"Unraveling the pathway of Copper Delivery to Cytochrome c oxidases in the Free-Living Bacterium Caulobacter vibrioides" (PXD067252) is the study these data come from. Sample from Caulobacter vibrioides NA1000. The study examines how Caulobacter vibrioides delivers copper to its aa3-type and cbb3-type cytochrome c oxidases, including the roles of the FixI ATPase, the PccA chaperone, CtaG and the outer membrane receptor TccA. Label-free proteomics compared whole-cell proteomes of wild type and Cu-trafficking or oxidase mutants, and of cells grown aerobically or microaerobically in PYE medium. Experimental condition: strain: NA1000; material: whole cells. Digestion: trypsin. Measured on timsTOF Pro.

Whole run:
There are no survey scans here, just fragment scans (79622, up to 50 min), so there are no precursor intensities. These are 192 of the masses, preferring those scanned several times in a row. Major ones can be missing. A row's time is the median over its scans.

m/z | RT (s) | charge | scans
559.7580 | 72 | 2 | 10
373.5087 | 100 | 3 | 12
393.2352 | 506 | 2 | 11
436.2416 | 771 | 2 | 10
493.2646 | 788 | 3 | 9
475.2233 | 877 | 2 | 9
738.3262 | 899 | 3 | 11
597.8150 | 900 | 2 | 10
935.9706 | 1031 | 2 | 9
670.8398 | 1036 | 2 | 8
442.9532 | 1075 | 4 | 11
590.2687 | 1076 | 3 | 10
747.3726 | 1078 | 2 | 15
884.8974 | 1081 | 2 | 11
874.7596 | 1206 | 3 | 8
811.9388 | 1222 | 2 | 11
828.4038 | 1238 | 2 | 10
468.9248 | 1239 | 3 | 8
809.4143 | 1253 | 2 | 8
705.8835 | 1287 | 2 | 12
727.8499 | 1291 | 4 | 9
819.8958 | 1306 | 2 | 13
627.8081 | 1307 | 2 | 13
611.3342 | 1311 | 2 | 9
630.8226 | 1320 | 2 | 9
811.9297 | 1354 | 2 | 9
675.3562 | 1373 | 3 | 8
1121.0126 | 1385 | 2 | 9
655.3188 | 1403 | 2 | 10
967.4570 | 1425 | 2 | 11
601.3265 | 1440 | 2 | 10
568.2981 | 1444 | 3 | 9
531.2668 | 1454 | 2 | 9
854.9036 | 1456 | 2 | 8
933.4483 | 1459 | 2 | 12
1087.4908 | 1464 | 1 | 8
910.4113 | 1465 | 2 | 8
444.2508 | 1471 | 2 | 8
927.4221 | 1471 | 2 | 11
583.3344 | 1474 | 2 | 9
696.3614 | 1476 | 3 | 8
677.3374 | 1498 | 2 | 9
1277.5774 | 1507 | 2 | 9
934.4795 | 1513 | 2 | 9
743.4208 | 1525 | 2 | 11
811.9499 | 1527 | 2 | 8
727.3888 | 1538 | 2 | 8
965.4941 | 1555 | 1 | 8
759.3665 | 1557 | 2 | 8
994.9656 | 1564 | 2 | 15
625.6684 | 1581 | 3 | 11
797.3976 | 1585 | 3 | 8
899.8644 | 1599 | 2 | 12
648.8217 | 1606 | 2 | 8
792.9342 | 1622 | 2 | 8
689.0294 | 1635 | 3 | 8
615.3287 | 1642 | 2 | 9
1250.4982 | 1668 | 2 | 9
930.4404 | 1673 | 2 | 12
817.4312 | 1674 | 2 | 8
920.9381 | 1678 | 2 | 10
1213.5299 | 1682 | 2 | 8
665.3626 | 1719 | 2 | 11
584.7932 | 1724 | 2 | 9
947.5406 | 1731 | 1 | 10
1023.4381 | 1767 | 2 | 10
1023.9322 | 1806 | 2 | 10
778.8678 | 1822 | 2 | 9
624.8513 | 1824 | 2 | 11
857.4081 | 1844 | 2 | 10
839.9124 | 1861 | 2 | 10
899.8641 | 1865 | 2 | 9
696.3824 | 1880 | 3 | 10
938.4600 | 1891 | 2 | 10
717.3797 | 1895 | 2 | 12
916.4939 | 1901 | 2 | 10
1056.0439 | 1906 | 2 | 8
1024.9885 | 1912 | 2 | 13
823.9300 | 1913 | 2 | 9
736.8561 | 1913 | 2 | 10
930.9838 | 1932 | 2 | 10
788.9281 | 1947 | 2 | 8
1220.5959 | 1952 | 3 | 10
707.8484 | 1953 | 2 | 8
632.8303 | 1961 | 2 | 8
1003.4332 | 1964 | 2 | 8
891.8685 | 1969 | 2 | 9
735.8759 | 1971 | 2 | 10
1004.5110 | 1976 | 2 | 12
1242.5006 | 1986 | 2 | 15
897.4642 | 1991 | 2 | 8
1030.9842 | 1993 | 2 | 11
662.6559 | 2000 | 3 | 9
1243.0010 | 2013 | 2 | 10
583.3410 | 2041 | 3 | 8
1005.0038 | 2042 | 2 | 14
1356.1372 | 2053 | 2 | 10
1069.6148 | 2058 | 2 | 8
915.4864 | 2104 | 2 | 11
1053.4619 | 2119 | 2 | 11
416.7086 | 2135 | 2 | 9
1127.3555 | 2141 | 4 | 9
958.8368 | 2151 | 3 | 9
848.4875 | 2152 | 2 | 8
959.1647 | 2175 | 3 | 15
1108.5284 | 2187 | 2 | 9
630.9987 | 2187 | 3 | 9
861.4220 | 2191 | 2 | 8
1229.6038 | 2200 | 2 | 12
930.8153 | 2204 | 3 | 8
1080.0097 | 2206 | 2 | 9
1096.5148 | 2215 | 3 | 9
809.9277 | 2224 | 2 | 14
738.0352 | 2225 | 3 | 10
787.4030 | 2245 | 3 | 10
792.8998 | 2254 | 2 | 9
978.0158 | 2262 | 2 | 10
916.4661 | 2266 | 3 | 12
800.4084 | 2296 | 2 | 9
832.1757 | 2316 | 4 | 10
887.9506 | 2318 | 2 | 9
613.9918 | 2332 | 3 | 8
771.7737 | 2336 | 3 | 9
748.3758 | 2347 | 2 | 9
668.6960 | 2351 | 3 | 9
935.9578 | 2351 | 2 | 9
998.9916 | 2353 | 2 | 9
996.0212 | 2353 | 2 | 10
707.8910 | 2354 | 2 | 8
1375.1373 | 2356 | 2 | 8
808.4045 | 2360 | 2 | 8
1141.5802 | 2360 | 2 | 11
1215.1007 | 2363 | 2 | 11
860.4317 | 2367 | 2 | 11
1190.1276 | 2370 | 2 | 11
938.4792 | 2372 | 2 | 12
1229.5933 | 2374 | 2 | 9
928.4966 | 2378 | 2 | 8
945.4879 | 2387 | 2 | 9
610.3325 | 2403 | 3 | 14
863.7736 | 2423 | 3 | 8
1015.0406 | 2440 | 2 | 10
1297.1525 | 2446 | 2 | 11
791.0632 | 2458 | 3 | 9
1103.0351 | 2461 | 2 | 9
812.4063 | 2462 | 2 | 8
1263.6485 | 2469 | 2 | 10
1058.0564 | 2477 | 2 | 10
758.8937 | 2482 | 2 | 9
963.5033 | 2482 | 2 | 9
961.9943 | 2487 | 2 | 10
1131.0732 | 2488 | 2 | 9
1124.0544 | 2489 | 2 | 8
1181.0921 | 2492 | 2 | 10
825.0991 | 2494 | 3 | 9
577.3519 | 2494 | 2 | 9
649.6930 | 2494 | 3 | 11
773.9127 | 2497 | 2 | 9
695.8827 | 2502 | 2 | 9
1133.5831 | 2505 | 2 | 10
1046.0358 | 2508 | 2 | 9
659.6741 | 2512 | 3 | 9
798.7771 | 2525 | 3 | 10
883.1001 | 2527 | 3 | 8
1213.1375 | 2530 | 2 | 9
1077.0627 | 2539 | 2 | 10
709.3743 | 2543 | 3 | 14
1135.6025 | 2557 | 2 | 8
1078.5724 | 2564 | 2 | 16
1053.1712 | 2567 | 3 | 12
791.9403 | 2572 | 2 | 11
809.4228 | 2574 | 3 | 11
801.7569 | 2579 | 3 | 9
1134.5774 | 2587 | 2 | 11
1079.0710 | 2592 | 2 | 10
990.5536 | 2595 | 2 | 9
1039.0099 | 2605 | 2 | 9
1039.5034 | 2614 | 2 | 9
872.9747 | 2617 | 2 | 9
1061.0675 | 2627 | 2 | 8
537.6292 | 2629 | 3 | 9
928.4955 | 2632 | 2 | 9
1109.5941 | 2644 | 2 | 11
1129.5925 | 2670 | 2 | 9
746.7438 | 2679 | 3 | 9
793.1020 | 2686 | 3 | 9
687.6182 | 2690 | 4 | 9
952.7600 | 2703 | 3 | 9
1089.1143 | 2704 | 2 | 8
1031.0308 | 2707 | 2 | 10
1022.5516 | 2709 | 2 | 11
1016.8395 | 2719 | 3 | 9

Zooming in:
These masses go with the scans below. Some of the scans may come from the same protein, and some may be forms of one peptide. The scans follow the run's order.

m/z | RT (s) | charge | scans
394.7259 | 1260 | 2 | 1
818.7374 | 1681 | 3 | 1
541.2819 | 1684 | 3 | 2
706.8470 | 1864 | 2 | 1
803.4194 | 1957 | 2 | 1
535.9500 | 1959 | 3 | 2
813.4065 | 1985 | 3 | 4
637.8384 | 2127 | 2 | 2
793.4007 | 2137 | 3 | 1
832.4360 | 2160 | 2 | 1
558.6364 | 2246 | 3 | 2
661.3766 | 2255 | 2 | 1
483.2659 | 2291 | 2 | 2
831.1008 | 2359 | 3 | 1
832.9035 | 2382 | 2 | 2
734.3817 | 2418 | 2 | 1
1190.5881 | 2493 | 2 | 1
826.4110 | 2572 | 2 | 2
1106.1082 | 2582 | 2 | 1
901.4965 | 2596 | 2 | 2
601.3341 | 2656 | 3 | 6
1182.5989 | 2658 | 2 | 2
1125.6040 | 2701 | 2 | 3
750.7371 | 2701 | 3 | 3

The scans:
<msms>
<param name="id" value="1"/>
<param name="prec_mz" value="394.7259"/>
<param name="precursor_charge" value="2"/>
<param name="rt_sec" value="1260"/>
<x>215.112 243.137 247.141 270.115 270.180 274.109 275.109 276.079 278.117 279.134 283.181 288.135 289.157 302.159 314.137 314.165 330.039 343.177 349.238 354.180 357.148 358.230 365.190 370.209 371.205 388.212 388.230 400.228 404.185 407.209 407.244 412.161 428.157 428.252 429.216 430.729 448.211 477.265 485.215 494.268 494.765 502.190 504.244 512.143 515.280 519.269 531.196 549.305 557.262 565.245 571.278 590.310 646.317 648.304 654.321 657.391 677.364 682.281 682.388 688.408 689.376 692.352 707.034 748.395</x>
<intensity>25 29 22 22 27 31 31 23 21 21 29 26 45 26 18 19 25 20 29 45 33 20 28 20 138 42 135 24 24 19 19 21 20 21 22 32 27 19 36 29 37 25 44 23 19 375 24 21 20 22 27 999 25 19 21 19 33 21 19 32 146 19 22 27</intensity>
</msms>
Top candidate: VVAMVGGR
Posterior probability: 99%
Protein: Multimodular transpeptidase-transglycosylase PBP 1A (pbp1A, A0A0H3C701)
Labelled peaks: 215.11 y2-NH3 | 270.18 b3 | 288.14 int MVG | 289.16 y3 | 371.21 y4-NH3 | 388.23 y4 | 519.27 y5 | 590.31 y6 | 689.38 y7

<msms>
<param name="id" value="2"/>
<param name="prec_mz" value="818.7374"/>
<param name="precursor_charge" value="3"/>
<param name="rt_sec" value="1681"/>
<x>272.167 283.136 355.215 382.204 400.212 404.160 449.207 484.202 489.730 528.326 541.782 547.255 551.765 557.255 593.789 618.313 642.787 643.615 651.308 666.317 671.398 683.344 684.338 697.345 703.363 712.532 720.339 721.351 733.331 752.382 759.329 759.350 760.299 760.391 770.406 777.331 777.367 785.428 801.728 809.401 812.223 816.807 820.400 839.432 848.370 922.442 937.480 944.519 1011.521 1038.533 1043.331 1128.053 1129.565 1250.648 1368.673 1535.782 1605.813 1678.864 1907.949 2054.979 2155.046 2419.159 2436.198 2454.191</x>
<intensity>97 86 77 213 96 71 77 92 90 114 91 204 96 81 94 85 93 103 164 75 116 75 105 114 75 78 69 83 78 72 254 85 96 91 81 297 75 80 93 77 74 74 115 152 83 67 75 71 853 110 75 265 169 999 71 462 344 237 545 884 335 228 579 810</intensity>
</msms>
Top candidate: AQTVM[Oxidation]TEAAGLDPAAPEDAAQKPR
Posterior probability: 99%
Protein: Multimodular transpeptidase-transglycosylase PBP 1A (pbp1A, A0A0H3C701)
Labelled peaks: 283.14 b3-H2O | 382.20 b4-H2O | 449.21 int TVM[Oxidation]T | 484.20 int PEDAA | 528.33 y4 | 541.78 y10²⁺ | 547.26 b5 | 683.34 y13²⁺ | 759.33 b7-H2O | 785.43 y7 | 839.43 y17²⁺ | 1011.52 y9 | 1128.05 y22²⁺ | 1250.65 y12 | 1535.78 y15 | 1907.95 y19 | 2054.98 y20 | 2454.19 parent

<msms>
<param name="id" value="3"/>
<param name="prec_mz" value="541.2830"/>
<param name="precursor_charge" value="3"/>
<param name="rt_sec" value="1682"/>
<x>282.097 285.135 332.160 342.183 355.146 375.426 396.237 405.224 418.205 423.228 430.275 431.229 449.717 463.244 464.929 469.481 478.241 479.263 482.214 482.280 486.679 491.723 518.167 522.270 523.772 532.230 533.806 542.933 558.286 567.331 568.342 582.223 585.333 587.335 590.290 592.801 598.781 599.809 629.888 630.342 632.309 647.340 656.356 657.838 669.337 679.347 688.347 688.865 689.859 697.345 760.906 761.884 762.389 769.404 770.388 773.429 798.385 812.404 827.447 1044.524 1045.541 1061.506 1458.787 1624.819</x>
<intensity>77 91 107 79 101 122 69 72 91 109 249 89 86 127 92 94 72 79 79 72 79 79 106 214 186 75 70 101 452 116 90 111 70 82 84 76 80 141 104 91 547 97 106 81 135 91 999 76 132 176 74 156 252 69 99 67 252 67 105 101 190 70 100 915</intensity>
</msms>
Top candidate: VFLM[Oxidation]APIHHHFEK
Posterior probability: 99%
Protein: Phospho-N-acetylmuramoyl-pentapeptide-transferase (mraY, B8H097)
Labelled peaks: 332.16 int LM[Oxidation]A | 423.23 y3 | 463.24 b8²⁺ | 558.29 y9²⁺ | 679.35 y11-H2O²⁺ | 688.35 y11²⁺ | 697.35 y5 | 761.88 y12²⁺ | 762.39 y12²⁺ M+1 | 1044.52 y8

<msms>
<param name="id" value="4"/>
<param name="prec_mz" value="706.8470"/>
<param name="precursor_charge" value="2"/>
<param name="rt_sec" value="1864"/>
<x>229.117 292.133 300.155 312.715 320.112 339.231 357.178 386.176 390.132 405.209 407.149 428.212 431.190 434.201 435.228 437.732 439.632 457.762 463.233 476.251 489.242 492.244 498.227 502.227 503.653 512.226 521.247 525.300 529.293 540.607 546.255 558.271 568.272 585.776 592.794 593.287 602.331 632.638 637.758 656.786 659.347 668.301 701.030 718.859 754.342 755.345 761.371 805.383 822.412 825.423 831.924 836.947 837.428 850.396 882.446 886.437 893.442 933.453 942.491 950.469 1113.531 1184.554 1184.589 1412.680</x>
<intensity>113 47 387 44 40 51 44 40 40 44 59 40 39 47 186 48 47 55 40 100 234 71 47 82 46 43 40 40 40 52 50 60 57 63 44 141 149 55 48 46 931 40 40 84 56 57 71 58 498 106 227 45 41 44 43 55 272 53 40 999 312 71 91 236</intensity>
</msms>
Top candidate: LDAYGAYGLEQGR
Posterior probability: 99%
Protein: TonB-dependent outer membrane receptor (CCNA_02792, A0A0H3CBJ1)
Labelled peaks: 229.12 b2 | 300.16 b3 | 428.21 int GLEQ | 489.24 y4 | 502.23 b5-H2O | 592.79 y11²⁺ | 602.33 y5 | 659.35 y6 | 754.34 b7 | 805.38 y7-NH3 | 822.41 y7 | 893.44 y8 | 933.45 y9-NH3 | 950.47 y9 | 1113.53 y10 | 1412.68 parent

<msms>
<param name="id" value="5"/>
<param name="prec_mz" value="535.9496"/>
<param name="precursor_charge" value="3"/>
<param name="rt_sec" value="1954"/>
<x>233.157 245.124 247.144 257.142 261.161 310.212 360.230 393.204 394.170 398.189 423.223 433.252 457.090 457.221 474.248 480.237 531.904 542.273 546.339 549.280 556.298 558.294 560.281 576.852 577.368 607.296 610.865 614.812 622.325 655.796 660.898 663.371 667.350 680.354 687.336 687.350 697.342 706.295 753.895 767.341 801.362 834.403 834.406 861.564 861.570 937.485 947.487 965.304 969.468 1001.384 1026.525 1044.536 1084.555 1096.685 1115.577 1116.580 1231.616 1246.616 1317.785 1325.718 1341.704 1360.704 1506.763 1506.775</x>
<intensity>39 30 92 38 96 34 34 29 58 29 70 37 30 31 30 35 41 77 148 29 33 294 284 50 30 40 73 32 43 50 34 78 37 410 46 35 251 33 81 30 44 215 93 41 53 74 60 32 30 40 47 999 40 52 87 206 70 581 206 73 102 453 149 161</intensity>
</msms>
Relative to scan 3, this peptide measures about 16.00 Da lighter. Recurring here: that scan's y3, y5, y8 and y9²⁺. Moved by the same mass, divided by the ion's charge: scan 3's y11²⁺ to 680.35, y12²⁺ to 753.90.
Top candidate: VFLMAPIHHHFEK
Posterior probability: 99%
Protein: Phospho-N-acetylmuramoyl-pentapeptide-transferase (mraY, B8H097)
Labelled peaks: 247.14 b2 | 261.16 int FL | 360.23 b3 | 423.22 y3 | 474.25 y7²⁺ | 542.27 y4-H2O | 549.28 y9-H2O²⁺ | 558.29 y9²⁺ | 560.28 y4 | 614.81 y10-H2O²⁺ | 622.33 int PIHHH | 680.35 y11²⁺ | 697.34 y5 | 753.90 y12²⁺ | 834.40 y6 | 947.49 y7 | 1026.53 y8-H2O | 1044.54 y8 | 1115.58 y9 | 1246.62 y10 | 1341.70 y11-H2O | 1506.76 y12

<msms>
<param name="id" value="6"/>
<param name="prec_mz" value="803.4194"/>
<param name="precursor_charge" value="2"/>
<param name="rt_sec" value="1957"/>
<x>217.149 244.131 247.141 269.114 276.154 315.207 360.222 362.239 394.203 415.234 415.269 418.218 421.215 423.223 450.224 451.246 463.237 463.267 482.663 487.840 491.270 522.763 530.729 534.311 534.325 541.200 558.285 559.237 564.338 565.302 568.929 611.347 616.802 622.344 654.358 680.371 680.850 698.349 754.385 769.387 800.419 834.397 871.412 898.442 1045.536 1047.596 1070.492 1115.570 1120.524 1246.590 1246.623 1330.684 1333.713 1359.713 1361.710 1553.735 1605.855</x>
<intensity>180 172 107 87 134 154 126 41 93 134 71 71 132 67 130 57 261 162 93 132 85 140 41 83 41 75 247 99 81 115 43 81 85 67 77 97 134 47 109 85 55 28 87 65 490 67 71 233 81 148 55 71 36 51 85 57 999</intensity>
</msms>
The same neutral mass as scan 5, in a different charge state and at about the same time. Recurring here: that scan's b2, b3, y3, y6, y9, y9²⁺ and y10.
Top candidate: VFLMAPIHHHFEK
Posterior probability: 99%
Protein: Phospho-N-acetylmuramoyl-pentapeptide-transferase (mraY, B8H097)
Labelled peaks: 247.14 b2 | 276.15 y2 | 360.22 b3 | 423.22 y3 | 491.27 b4 | 522.76 y8²⁺ | 558.29 y9²⁺ | 834.40 y6 | 1115.57 y9 | 1246.62 y10 | 1330.68 b11 | 1359.71 y11

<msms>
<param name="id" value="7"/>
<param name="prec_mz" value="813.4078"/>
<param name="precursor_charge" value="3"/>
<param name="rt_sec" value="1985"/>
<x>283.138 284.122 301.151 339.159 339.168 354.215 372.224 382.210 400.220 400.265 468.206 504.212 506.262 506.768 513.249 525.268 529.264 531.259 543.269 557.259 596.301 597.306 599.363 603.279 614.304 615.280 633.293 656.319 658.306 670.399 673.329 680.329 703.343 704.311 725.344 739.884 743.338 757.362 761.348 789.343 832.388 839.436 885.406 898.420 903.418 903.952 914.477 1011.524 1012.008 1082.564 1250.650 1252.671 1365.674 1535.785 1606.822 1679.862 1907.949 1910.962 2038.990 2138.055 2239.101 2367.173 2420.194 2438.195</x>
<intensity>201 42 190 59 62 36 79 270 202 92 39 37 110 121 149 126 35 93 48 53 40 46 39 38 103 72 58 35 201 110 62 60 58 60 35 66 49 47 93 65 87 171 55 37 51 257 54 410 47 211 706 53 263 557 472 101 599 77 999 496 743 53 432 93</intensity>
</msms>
Compared with scan 2, this peptide measures about 15.99 Da lighter. The peaks in common include that scan's y9, y12, y15, y17²⁺ and y19. Shifted by that mass: scan 2's b5 to 531.26, y20 to 2038.99.
Top candidate: AQTVMTEAAGLDPAAPEDAAQKPR
Posterior probability: 99%
Protein: Multimodular transpeptidase-transglycosylase PBP 1A (pbp1A, A0A0H3C701)
Labelled peaks: 283.14 b3-H2O | 284.12 b3-NH3 | 301.15 b3 | 354.22 int QKP | 372.22 a4 | 382.21 b4-H2O | 400.22 b4 | 400.27 y3 | 506.26 y9²⁺ | 506.77 y9²⁺ M+1 | 513.25 b5-H2O | 531.26 b5 | 599.36 y5 | 614.30 b6-H2O | 615.28 b6-NH3 | 670.40 y6 | 739.88 y14²⁺ | 743.34 b7-H2O | 761.35 b7 | 832.39 b8 | 839.44 y17²⁺ | 885.41 b9-H2O | 903.42 b9 | 903.95 y18²⁺ | 914.48 y8 | 1011.52 y9 | 1082.56 y10 | 1250.65 y12 | 1365.67 y13 | 1535.79 y15 | 1606.82 y16 | 1907.95 y19 | 2038.99 y20 | 2138.06 y21 | 2239.10 y22 | 2367.17 y23 | 2438.20 parent

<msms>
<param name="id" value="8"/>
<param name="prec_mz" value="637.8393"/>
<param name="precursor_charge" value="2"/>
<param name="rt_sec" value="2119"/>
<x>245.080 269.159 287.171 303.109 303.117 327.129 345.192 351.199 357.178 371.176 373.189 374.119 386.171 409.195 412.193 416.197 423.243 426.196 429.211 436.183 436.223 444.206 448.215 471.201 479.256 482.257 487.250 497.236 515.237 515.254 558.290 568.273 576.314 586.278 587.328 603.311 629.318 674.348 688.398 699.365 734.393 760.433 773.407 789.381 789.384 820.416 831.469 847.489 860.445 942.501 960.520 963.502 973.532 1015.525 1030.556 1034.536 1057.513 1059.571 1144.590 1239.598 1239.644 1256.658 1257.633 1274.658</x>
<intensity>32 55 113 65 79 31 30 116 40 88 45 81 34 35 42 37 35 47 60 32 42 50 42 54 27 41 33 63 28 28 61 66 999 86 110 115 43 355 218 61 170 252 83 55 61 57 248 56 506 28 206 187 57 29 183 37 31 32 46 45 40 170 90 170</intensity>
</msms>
Top candidate: GTGVEAAIPGAFGK
Posterior probability: 99%
Protein: Multimodular transpeptidase-transglycosylase PBP 1A (pbp1A, A0A0H3C701)
Labelled peaks: 351.20 y3 | 357.18 int GVEA | 426.20 b5-H2O | 444.21 b5 | 479.26 y5 | 487.25 a6 | 497.24 b6-H2O | 515.25 b6 | 558.29 a7 | 568.27 b7-H2O | 576.31 y6 | 586.28 b7 | 629.32 parent-NH3²⁺ | 699.37 b8 | 760.43 y8 | 831.47 y9 | 942.50 y10-H2O | 960.52 y10 | 1059.57 y11

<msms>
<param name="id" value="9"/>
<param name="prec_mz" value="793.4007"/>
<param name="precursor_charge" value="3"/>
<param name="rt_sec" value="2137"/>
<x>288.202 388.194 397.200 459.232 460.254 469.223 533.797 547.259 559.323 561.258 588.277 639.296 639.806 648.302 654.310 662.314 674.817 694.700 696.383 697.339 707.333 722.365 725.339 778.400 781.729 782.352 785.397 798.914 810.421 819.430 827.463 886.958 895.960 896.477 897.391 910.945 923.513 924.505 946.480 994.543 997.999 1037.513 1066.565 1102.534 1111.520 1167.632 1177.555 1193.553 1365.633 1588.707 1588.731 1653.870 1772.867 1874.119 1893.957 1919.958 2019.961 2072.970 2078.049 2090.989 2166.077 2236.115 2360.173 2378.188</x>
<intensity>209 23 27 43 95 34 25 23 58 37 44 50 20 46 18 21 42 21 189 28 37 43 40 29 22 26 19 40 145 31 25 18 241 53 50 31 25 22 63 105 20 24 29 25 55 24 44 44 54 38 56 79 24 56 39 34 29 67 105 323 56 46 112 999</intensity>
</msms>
Top candidate: AAASWTHGDLTTTAALNHVGDLR
Posterior probability: 99%
Protein: TonB-dependent outer membrane receptor (CCNA_02792, A0A0H3CBJ1)
Labelled peaks: 288.20 y2 | 397.20 y7-NH3²⁺ | 460.25 y4 | 469.22 b5-H2O | 547.26 b11-H2O²⁺ | 559.32 y5 | 588.28 b6 | 648.30 b13-H2O²⁺ | 696.38 y6 | 697.34 a7 | 707.33 b7-H2O | 722.37 y20³⁺ | 725.34 b7 | 782.35 b8 | 798.91 y15²⁺ | 810.42 y7 | 886.96 y17-H2O²⁺ | 895.96 y17²⁺ | 897.39 b9 | 923.51 y8 | 946.48 y18²⁺ | 994.54 y9 | 1102.53 b22²⁺ | 1111.52 b11 | 1653.87 y16 | 2072.97 b21-H2O | 2078.05 y19 | 2090.99 b21 | 2236.12 y21 | 2378.19 parent

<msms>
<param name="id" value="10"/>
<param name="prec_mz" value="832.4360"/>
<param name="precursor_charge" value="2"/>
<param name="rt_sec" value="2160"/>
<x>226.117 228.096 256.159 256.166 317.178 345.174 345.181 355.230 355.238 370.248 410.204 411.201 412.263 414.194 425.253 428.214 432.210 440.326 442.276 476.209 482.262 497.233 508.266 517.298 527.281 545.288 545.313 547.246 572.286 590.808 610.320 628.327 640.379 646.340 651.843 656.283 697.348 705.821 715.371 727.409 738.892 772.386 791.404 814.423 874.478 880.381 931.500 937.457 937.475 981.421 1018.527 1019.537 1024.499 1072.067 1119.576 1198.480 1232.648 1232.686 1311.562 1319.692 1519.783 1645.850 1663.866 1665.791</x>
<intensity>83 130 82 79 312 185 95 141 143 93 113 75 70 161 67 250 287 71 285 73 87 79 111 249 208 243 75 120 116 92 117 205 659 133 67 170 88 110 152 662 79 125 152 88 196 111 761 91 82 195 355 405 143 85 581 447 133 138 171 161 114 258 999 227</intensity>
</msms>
Top candidate: TSGVSLTSGFSPTPVAR
Posterior probability: 99%
Protein: TonB-dependent outer membrane receptor (CCNA_02792, A0A0H3CBJ1)
Labelled peaks: 228.10 b3-H2O | 317.18 a4 | 345.17 b4 | 414.19 b5-H2O | 425.25 y4-NH3 | 432.21 b5 | 442.28 y4 | 517.30 a6 | 527.28 b6-H2O | 545.29 b6 | 628.33 b7-H2O | 640.38 y6 | 646.34 b7 | 651.84 y13-NH3²⁺ | 715.37 b8-H2O | 727.41 y7 | 772.39 b9-H2O | 874.48 y8 | 931.50 y9 | 937.46 b10 | 1018.53 y10 | 1019.54 y10 M+1 | 1024.50 b11 | 1119.58 y11 | 1232.65 y12 | 1319.69 y13 | 1663.87 parent
Likely also present: IAAVIGC[Carbamidomethyl]TAFDAGEDR [z=2] - 256.17 b3 | 476.21 y4 | 547.25 y5 | 880.38 y8 | 981.42 y9 | 1198.48 y11 | 1311.56 y12

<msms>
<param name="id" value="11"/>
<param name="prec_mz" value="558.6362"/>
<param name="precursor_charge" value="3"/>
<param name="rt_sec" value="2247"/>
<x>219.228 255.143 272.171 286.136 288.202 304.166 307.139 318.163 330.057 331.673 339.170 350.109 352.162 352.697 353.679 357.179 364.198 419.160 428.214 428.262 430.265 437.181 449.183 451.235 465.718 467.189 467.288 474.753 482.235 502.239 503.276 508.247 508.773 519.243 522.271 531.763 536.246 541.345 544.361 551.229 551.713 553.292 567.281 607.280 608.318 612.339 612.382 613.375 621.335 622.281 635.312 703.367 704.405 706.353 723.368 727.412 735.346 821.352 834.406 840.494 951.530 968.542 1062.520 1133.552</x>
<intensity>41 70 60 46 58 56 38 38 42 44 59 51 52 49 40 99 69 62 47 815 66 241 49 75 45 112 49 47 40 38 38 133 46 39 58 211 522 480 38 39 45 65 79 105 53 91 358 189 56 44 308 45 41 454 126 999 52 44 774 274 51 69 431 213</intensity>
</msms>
Top candidate: PSHDVVAQLDALGVPR
Posterior probability: 99%
Protein: HAD superfamily sugar phosphatase (CCNA_00742, A0A0H3C7P2)
Labelled peaks: 255.14 y2-NH3 | 272.17 y2 | 318.16 b6²⁺ | 352.16 int HDV | 353.68 b7²⁺ | 357.18 int QLD | 428.21 int AQLD | 428.26 y4 | 437.18 b4 | 508.25 a5 | 531.76 b10²⁺ | 536.25 b5 | 541.35 y5 | 567.28 b11²⁺ | 612.38 y6 | 635.31 b6 | 706.35 b7 | 727.41 y7 | 834.41 b8 | 840.49 y8 | 951.53 y9-NH3 | 968.54 y9 | 1062.52 b10 | 1133.55 b11

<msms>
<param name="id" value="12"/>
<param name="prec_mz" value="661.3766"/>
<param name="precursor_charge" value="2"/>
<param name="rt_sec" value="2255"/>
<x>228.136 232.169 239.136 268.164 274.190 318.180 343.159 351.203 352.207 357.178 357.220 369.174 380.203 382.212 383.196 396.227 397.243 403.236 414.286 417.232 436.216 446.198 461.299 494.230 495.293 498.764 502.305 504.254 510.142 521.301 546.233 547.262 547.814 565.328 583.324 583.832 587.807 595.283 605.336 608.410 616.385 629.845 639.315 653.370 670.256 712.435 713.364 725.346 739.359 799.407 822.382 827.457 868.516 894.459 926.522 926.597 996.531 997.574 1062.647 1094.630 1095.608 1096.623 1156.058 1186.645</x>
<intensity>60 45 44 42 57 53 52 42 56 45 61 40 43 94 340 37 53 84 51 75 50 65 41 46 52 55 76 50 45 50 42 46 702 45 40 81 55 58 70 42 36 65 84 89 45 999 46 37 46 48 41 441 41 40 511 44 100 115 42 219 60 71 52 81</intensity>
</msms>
Top candidate: INPAVDPLVEVR
Posterior probability: 99%
Protein: TonB-dependent outer membrane receptor (CCNA_02792, A0A0H3CBJ1)
Labelled peaks: 228.14 b2 | 274.19 y2 | 382.21 int NPAV | 383.20 int PAVD | 396.23 b4 | 403.24 y3 | 495.29 b5 | 502.31 y4 | 547.81 y10²⁺ | 712.44 y6 | 827.46 y7 | 926.52 y8 | 997.57 y9 | 1094.63 y10

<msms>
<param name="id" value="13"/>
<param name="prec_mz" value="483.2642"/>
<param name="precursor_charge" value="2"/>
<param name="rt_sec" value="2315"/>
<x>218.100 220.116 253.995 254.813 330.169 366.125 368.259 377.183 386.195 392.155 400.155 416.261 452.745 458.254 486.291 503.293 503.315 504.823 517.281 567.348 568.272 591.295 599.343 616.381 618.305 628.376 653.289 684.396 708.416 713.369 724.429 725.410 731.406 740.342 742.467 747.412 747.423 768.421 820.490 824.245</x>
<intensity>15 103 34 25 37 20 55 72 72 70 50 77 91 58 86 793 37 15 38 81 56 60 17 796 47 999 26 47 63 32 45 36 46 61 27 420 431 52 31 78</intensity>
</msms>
Top candidate: AFMLSALGR
Posterior probability: 99%
Protein: Multimodular transpeptidase-transglycosylase PBP 1A (pbp1A, A0A0H3C701)
Labelled peaks: 416.26 y4 | 503.29 y5 | 599.34 y6-NH3 | 616.38 y6 | 747.42 y7

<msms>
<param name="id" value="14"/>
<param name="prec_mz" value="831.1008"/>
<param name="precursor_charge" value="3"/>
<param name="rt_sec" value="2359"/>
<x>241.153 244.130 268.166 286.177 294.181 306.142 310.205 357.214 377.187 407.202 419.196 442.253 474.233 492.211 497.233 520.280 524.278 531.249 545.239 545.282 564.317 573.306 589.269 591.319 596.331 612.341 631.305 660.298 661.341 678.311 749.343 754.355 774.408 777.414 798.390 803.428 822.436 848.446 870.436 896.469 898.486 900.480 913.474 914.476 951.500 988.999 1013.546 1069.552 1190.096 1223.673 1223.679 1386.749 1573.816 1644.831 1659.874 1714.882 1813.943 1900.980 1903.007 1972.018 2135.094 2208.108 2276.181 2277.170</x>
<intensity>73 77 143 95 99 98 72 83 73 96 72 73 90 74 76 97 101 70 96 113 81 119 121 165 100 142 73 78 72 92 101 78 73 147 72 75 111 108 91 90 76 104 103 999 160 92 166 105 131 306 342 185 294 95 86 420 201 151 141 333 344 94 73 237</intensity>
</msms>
Top candidate: LTAAYASVAAGEYPIVPHGVTEFK
Posterior probability: 99%
Protein: Multimodular transpeptidase-transglycosylase PBP 1A (pbp1A, A0A0H3C701)
Labelled peaks: 244.13 int TAA | 268.17 b3-H2O | 286.18 b3 | 294.18 y2 | 357.21 b4 | 520.28 b5 | 524.28 y4 | 573.31 b6-H2O | 591.32 b6 | 612.34 y11²⁺ | 777.41 b8 | 822.44 y15²⁺ | 848.45 b9 | 896.47 y8-H2O | 898.49 y17-H2O²⁺ | 914.48 y8 | 1013.55 y9 | 1223.68 y11 | 1386.75 y12 | 1714.88 y16 | 1813.94 y17 | 1900.98 y18 | 1972.02 y19 | 2135.09 y20 | 2277.17 y22

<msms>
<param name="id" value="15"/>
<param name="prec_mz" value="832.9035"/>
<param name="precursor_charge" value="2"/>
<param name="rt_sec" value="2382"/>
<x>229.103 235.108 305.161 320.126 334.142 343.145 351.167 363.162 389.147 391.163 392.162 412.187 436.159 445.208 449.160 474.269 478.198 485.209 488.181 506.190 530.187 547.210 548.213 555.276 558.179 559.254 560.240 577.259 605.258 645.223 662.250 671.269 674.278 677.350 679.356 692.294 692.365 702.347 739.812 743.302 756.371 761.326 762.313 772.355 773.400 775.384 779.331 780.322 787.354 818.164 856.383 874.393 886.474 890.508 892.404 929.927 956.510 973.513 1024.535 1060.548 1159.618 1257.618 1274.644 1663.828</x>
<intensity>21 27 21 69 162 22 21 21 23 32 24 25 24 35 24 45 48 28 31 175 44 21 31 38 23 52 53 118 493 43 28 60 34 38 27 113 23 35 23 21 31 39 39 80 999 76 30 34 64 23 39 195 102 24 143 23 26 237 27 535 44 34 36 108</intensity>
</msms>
Top candidate: GDFADVSSIPMAAVER
Posterior probability: 99%
Protein: TonB-dependent outer membrane receptor (CCNA_02792, A0A0H3CBJ1)
Labelled peaks: 229.10 int PM | 320.13 b3 | 334.14 int DFA | 391.16 b4 | 474.27 y4 | 478.20 a5 | 488.18 b5-H2O | 506.19 b5 | 577.26 a6 | 605.26 b6 | 674.28 b7-H2O | 692.29 b7 | 756.37 y7-NH3 | 773.40 y7 | 779.33 b8 | 874.39 b9-H2O | 886.47 y8 | 892.40 b9 | 973.51 y9 | 1060.55 y10 | 1159.62 y11 | 1257.62 y12-NH3 | 1274.64 y12

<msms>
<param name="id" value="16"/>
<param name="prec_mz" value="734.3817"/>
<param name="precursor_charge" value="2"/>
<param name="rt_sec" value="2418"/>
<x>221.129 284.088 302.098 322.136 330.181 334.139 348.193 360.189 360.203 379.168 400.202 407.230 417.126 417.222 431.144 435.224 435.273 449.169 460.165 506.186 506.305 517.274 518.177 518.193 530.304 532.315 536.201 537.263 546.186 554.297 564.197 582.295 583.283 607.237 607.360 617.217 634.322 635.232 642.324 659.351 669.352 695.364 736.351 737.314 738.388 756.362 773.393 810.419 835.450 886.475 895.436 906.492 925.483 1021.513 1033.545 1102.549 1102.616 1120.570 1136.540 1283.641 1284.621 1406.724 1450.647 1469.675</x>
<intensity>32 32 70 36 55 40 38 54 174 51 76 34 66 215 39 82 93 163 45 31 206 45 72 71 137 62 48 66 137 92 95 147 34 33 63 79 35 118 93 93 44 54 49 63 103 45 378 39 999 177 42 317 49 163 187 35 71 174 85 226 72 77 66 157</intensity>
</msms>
Top candidate: IAYSFLNELGGQR
Posterior probability: 99%
Protein: TonB-dependent outer membrane receptor (CCNA_02792, A0A0H3CBJ1)
Labelled peaks: 330.18 y6²⁺ | 348.19 b3 | 360.20 y3 | 407.23 a4 | 417.22 y4 | 435.22 b4 | 517.27 y9²⁺ | 530.30 y5 | 554.30 a5 | 582.30 b5 | 642.32 y11²⁺ | 659.35 y6 | 695.36 b6 | 756.36 y7-NH3 | 773.39 y7 | 886.48 y8 | 1033.55 y9 | 1102.55 y10-H2O | 1120.57 y10 | 1283.64 y11
Likely also present: FGEDDAPMTAFIR [z=2] - 334.14 b3 | 435.27 y3 | 449.17 b4 | 564.20 b5 | 607.36 y5 | 635.23 b6 | 835.45 y7 | 906.49 y8 | 1021.51 y9 | 1136.54 y10

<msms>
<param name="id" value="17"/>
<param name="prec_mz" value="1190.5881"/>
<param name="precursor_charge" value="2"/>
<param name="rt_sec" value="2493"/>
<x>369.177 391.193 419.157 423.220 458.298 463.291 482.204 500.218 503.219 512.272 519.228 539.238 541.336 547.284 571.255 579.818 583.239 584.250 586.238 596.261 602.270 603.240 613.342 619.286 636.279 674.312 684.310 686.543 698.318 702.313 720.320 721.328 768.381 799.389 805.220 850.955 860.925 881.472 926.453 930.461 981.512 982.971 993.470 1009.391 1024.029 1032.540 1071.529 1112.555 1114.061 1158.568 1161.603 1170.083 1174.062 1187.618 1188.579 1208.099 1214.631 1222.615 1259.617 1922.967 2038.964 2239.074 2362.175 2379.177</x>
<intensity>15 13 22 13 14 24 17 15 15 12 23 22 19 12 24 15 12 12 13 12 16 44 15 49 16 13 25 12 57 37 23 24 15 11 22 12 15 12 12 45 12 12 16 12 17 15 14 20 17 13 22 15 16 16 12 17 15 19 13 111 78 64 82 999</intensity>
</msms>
Top candidate: EGMTVTTPILDTPVQVSGYM[Oxidation]PK
Posterior probability: 90%
Protein: Multimodular transpeptidase-transglycosylase PBP 1A (pbp1A, A0A0H3C701)
Labelled peaks: 391.19 y3 | 419.16 b4 | 500.22 b5-H2O | 547.28 y5-CH4SO | 619.29 b6 | 698.32 y6 | 702.31 b7-H2O | 720.32 b7 | 881.47 y16²⁺ | 930.46 b9 | 981.51 y18²⁺ | 1158.57 b11 | 1222.62 y11 | 1259.62 b12

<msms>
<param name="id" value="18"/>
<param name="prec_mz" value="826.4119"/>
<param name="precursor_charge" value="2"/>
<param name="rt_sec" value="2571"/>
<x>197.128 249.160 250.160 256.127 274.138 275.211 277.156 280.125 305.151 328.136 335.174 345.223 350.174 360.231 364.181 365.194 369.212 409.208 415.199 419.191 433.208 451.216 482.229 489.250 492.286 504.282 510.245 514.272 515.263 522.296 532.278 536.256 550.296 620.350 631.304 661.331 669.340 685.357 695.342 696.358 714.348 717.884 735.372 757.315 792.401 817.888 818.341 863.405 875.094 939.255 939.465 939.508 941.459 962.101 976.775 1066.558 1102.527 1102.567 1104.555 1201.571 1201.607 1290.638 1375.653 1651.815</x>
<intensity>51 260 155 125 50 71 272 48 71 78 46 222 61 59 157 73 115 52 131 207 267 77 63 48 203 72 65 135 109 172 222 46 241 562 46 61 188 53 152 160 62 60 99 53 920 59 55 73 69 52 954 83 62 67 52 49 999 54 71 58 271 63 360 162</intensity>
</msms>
Top candidate: YLSSVYFGDGAFGLR
Posterior probability: 99%
Protein: Multimodular transpeptidase-transglycosylase PBP 1A (pbp1A, A0A0H3C701)
Labelled peaks: 249.16 a2 | 256.13 int SSV-H2O | 274.14 int SSV | 277.16 b2 | 345.22 y3 | 364.18 b3 | 433.21 b4-H2O | 451.22 b4 | 492.29 y4 | 532.28 b5-H2O | 550.30 b5 | 620.35 y6 | 695.34 b6-H2O | 735.37 y7 | 792.40 y8 | 817.89 parent-NH3²⁺ | 939.47 y9 | 1102.53 y10 | 1201.61 y11 | 1375.65 y13 | 1651.82 parent

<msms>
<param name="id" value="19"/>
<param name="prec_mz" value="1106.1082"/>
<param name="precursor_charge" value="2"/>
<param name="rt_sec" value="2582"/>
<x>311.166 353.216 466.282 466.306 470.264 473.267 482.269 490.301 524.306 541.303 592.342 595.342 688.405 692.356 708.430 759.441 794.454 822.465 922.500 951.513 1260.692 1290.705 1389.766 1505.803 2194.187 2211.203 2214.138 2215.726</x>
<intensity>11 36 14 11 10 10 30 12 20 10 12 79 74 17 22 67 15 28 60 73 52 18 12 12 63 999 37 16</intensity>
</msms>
Top candidate: APALIELNEPQIYAPTTLTR
Posterior probability: 99%
Protein: TonB-dependent outer membrane receptor (CCNA_02792, A0A0H3CBJ1)
Labelled peaks: 353.22 b4 | 466.31 b5 | 470.26 int IELN | 473.27 y4-NH3 | 490.30 y4 | 524.31 int PALIE | 595.34 b6 | 688.41 y6 | 708.43 b7 | 759.44 y7 | 822.47 b8 | 922.50 y8 | 951.51 b9 | 1260.69 y11 | 1505.80 b14-H2O | 2211.20 parent

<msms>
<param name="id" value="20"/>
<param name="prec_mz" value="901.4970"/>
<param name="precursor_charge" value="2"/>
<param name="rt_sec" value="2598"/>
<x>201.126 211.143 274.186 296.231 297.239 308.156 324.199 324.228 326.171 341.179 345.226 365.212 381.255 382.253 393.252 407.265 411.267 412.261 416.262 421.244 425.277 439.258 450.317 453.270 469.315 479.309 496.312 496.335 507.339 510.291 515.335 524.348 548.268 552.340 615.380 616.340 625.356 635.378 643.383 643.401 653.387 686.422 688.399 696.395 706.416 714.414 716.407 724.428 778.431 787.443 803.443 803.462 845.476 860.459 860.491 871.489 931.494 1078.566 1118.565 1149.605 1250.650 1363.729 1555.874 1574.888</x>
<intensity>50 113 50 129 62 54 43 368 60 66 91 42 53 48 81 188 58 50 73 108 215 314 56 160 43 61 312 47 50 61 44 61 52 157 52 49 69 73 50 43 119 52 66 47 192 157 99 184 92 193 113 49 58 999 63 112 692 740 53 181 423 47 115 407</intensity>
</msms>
Top candidate: EVPLITAFAGSSNVAAVR
Posterior probability: 99%
Protein: Multimodular transpeptidase-transglycosylase PBP 1A (pbp1A, A0A0H3C701)
Labelled peaks: 201.13 a2 | 211.14 int PL | 274.19 y2 | 308.16 b3-H2O | 324.23 int PLI | 326.17 b3 | 345.23 y3 | 416.26 y4 | 421.24 b4-H2O | 425.28 int PLIT | 439.26 b4 | 496.31 int PLITA | 515.34 y5 | 524.35 a5 | 552.34 b5 | 635.38 b6-H2O | 643.38 int PLITAF | 653.39 b6 | 706.42 b7-H2O | 716.41 y7 | 724.43 b7 | 778.43 y16-H2O²⁺ | 787.44 y16²⁺ | 803.44 y8 | 860.46 y9 | 871.49 b8 | 931.49 y10 | 1078.57 y11 | 1149.61 y12 | 1250.65 y13 | 1363.73 y14 | 1555.87 y16-H2O

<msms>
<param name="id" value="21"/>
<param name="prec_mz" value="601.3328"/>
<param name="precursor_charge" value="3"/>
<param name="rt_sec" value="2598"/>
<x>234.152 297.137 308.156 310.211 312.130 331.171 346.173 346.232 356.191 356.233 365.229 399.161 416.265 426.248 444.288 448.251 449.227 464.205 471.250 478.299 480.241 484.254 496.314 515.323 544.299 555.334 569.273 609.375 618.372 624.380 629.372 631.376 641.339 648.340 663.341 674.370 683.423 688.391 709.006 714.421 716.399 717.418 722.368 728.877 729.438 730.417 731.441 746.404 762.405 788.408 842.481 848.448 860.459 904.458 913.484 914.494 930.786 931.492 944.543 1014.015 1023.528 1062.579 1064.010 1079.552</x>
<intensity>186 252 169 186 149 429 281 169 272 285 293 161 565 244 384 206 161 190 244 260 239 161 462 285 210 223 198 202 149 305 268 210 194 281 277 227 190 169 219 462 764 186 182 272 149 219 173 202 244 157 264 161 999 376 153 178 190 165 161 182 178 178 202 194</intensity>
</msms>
Same neutral mass as scan 20, at another charge and at about the same time. The peaks in common include scan 20's y4, y5, y7, y9 and y10.
Top candidate: EVPLITAFAGSSNVAAVR
Posterior probability: 90%
Protein: Multimodular transpeptidase-transglycosylase PBP 1A (pbp1A, A0A0H3C701)
Labelled peaks: 308.16 b3-H2O | 310.21 int VPL | 356.19 int NVAA | 416.27 y4 | 496.31 int PLITA | 515.32 y5 | 629.37 y6 | 716.40 y7 | 860.46 y9 | 913.48 y10-H2O | 914.49 y10-H2O M+1 | 931.49 y10

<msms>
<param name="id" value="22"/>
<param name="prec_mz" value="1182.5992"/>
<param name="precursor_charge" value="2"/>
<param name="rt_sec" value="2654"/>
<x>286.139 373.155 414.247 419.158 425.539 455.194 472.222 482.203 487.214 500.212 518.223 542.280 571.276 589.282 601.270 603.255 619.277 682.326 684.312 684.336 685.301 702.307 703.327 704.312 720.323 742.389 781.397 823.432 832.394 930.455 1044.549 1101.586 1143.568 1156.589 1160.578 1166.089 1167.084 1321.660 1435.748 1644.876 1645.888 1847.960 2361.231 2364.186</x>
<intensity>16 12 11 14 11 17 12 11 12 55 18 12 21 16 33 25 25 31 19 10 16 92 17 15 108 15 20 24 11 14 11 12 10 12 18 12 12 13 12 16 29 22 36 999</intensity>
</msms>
Relative to scan 17, the neutral mass is about 15.98 Da lighter. Recurring here: that scan's b4, b6, b7 and b9. Moved by the same mass: that scan's y6 to 682.33.
Top candidate: EGMTVTTPILDTPVQVSGYMPK
Posterior probability: 90%
Protein: Multimodular transpeptidase-transglycosylase PBP 1A (pbp1A, A0A0H3C701)
Labelled peaks: 419.16 b4 | 500.21 b5-H2O | 518.22 b5 | 601.27 b6-H2O | 619.28 b6 | 682.33 y6 | 702.31 b7-H2O | 720.32 b7 | 781.40 y7 | 930.46 b9 | 1321.66 y12 | 1644.88 y15 | 1645.89 y15 M+1 | 2364.19 parent

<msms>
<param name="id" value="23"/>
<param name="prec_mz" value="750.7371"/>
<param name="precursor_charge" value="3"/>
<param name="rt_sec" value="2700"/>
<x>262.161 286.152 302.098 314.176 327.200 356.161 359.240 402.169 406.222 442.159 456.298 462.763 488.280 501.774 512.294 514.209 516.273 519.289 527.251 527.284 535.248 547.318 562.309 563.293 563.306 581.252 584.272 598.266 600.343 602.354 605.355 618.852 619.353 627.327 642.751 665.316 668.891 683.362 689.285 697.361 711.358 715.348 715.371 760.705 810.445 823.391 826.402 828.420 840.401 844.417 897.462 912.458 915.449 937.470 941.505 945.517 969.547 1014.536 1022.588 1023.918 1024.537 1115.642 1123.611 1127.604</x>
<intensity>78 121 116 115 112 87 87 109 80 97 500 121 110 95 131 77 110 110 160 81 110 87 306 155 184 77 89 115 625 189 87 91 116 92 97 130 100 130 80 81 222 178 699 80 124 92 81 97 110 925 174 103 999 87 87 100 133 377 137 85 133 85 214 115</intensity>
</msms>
Top candidate: ALEPLDNSAIVLVAEDGSPIAR
Posterior probability: 99%
Protein: Multimodular transpeptidase-transglycosylase PBP 1A (pbp1A, A0A0H3C701)
Labelled peaks: 302.10 int EDG | 314.18 b3 | 359.24 y3 | 456.30 y4 | 600.34 y6 | 697.36 y7-H2O | 715.37 y7 | 823.39 b8-NH3 | 826.40 y8-H2O | 840.40 b8 | 844.42 y8 | 915.45 y9 | 1014.54 y10 | 1024.54 b10 | 1123.61 b11 | 1127.60 y11

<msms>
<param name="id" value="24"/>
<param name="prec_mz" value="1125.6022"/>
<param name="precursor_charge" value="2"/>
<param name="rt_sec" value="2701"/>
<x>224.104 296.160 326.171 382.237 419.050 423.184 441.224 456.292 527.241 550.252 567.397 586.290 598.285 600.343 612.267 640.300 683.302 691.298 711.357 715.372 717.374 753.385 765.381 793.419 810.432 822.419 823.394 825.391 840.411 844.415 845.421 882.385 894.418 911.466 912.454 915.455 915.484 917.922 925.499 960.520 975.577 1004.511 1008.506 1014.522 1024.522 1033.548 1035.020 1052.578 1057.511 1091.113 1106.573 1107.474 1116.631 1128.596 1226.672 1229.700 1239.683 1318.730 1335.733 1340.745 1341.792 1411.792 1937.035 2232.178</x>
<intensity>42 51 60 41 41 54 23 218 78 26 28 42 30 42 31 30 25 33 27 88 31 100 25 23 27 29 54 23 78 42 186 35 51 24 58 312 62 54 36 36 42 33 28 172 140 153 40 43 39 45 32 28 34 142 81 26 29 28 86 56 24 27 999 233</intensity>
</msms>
The same neutral mass as scan 23, at another charge and at about the same time. Recurring here: that scan's b8, b10, y4, y6, y7, y8, y9 and y10.
Top candidate: ALEPLDNSAIVLVAEDGSPIAR
Posterior probability: 99%
Protein: Multimodular transpeptidase-transglycosylase PBP 1A (pbp1A, A0A0H3C701)
Labelled peaks: 296.16 b3-H2O | 326.17 int PLD | 456.29 y4 | 598.29 int PLDNSA | 600.34 y6 | 715.37 y7 | 753.39 b7 | 823.39 b8-NH3 | 840.41 b8 | 844.42 y8 | 894.42 b9-NH3 | 915.46 y9 | 960.52 y19-NH3²⁺ | 1014.52 y10 | 1024.52 b10 | 1033.55 y20²⁺ | 1106.57 b11-NH3 | 1226.67 y12 | 1318.73 b13-NH3 | 1335.73 b13 | 1937.04 y19

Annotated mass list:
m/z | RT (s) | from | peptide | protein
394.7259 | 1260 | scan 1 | VVAMVGGR | pbp1A
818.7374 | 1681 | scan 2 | AQTVM[Oxidation]TEAAGLDPAAPEDAAQKPR | pbp1A
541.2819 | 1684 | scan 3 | VFLM[Oxidation]APIHHHFEK | mraY
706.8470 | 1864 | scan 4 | LDAYGAYGLEQGR | TonB-dependent outer membrane receptor (A0A0H3CBJ1)
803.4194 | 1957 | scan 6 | VFLMAPIHHHFEK | mraY
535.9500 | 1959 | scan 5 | VFLMAPIHHHFEK | mraY
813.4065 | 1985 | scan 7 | AQTVMTEAAGLDPAAPEDAAQKPR | pbp1A
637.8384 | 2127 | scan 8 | GTGVEAAIPGAFGK | pbp1A
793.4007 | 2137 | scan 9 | AAASWTHGDLTTTAALNHVGDLR | TonB-dependent outer membrane receptor (A0A0H3CBJ1)
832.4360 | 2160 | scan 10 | TSGVSLTSGFSPTPVAR | TonB-dependent outer membrane receptor (A0A0H3CBJ1)
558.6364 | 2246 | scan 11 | PSHDVVAQLDALGVPR | HAD superfamily sugar phosphatase (A0A0H3C7P2)
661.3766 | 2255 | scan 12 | INPAVDPLVEVR | TonB-dependent outer membrane receptor (A0A0H3CBJ1)
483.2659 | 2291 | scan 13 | AFMLSALGR | pbp1A
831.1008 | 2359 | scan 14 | LTAAYASVAAGEYPIVPHGVTEFK | pbp1A
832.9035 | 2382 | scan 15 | GDFADVSSIPMAAVER | TonB-dependent outer membrane receptor (A0A0H3CBJ1)
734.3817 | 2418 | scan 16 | IAYSFLNELGGQR | TonB-dependent outer membrane receptor (A0A0H3CBJ1)
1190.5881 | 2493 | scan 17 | EGMTVTTPILDTPVQVSGYM[Oxidation]PK | pbp1A
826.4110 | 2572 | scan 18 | YLSSVYFGDGAFGLR | pbp1A
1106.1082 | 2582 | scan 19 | APALIELNEPQIYAPTTLTR | TonB-dependent outer membrane receptor (A0A0H3CBJ1)
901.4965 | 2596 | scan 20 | EVPLITAFAGSSNVAAVR | pbp1A
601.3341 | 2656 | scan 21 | EVPLITAFAGSSNVAAVR | pbp1A
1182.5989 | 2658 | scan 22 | EGMTVTTPILDTPVQVSGYMPK | pbp1A
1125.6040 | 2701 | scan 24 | ALEPLDNSAIVLVAEDGSPIAR | pbp1A
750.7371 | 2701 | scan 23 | ALEPLDNSAIVLVAEDGSPIAR | pbp1A

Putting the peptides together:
- Scans 1, 2, 7, 8, 13, 14, 17, 18, 20, 21, 22, 23 and 24: 9 peptides of Multimodular transpeptidase-transglycosylase PBP 1A (pbp1A, A0A0H3C701). These scans cover residues 27-50, 205-226, 329-343, 491-498, 529-550, 560-577, 618-641, 667-680 and 728-736 of its 794 residues.
- Scans 4, 9, 10, 12, 15, 16 and 19: 7 peptides of TonB-dependent outer membrane receptor (CCNA_02792, A0A0H3CBJ1). These scans cover residues 46-57, 261-276, 493-505, 529-541, 640-656, 730-749 and 932-954 of its 1028 residues.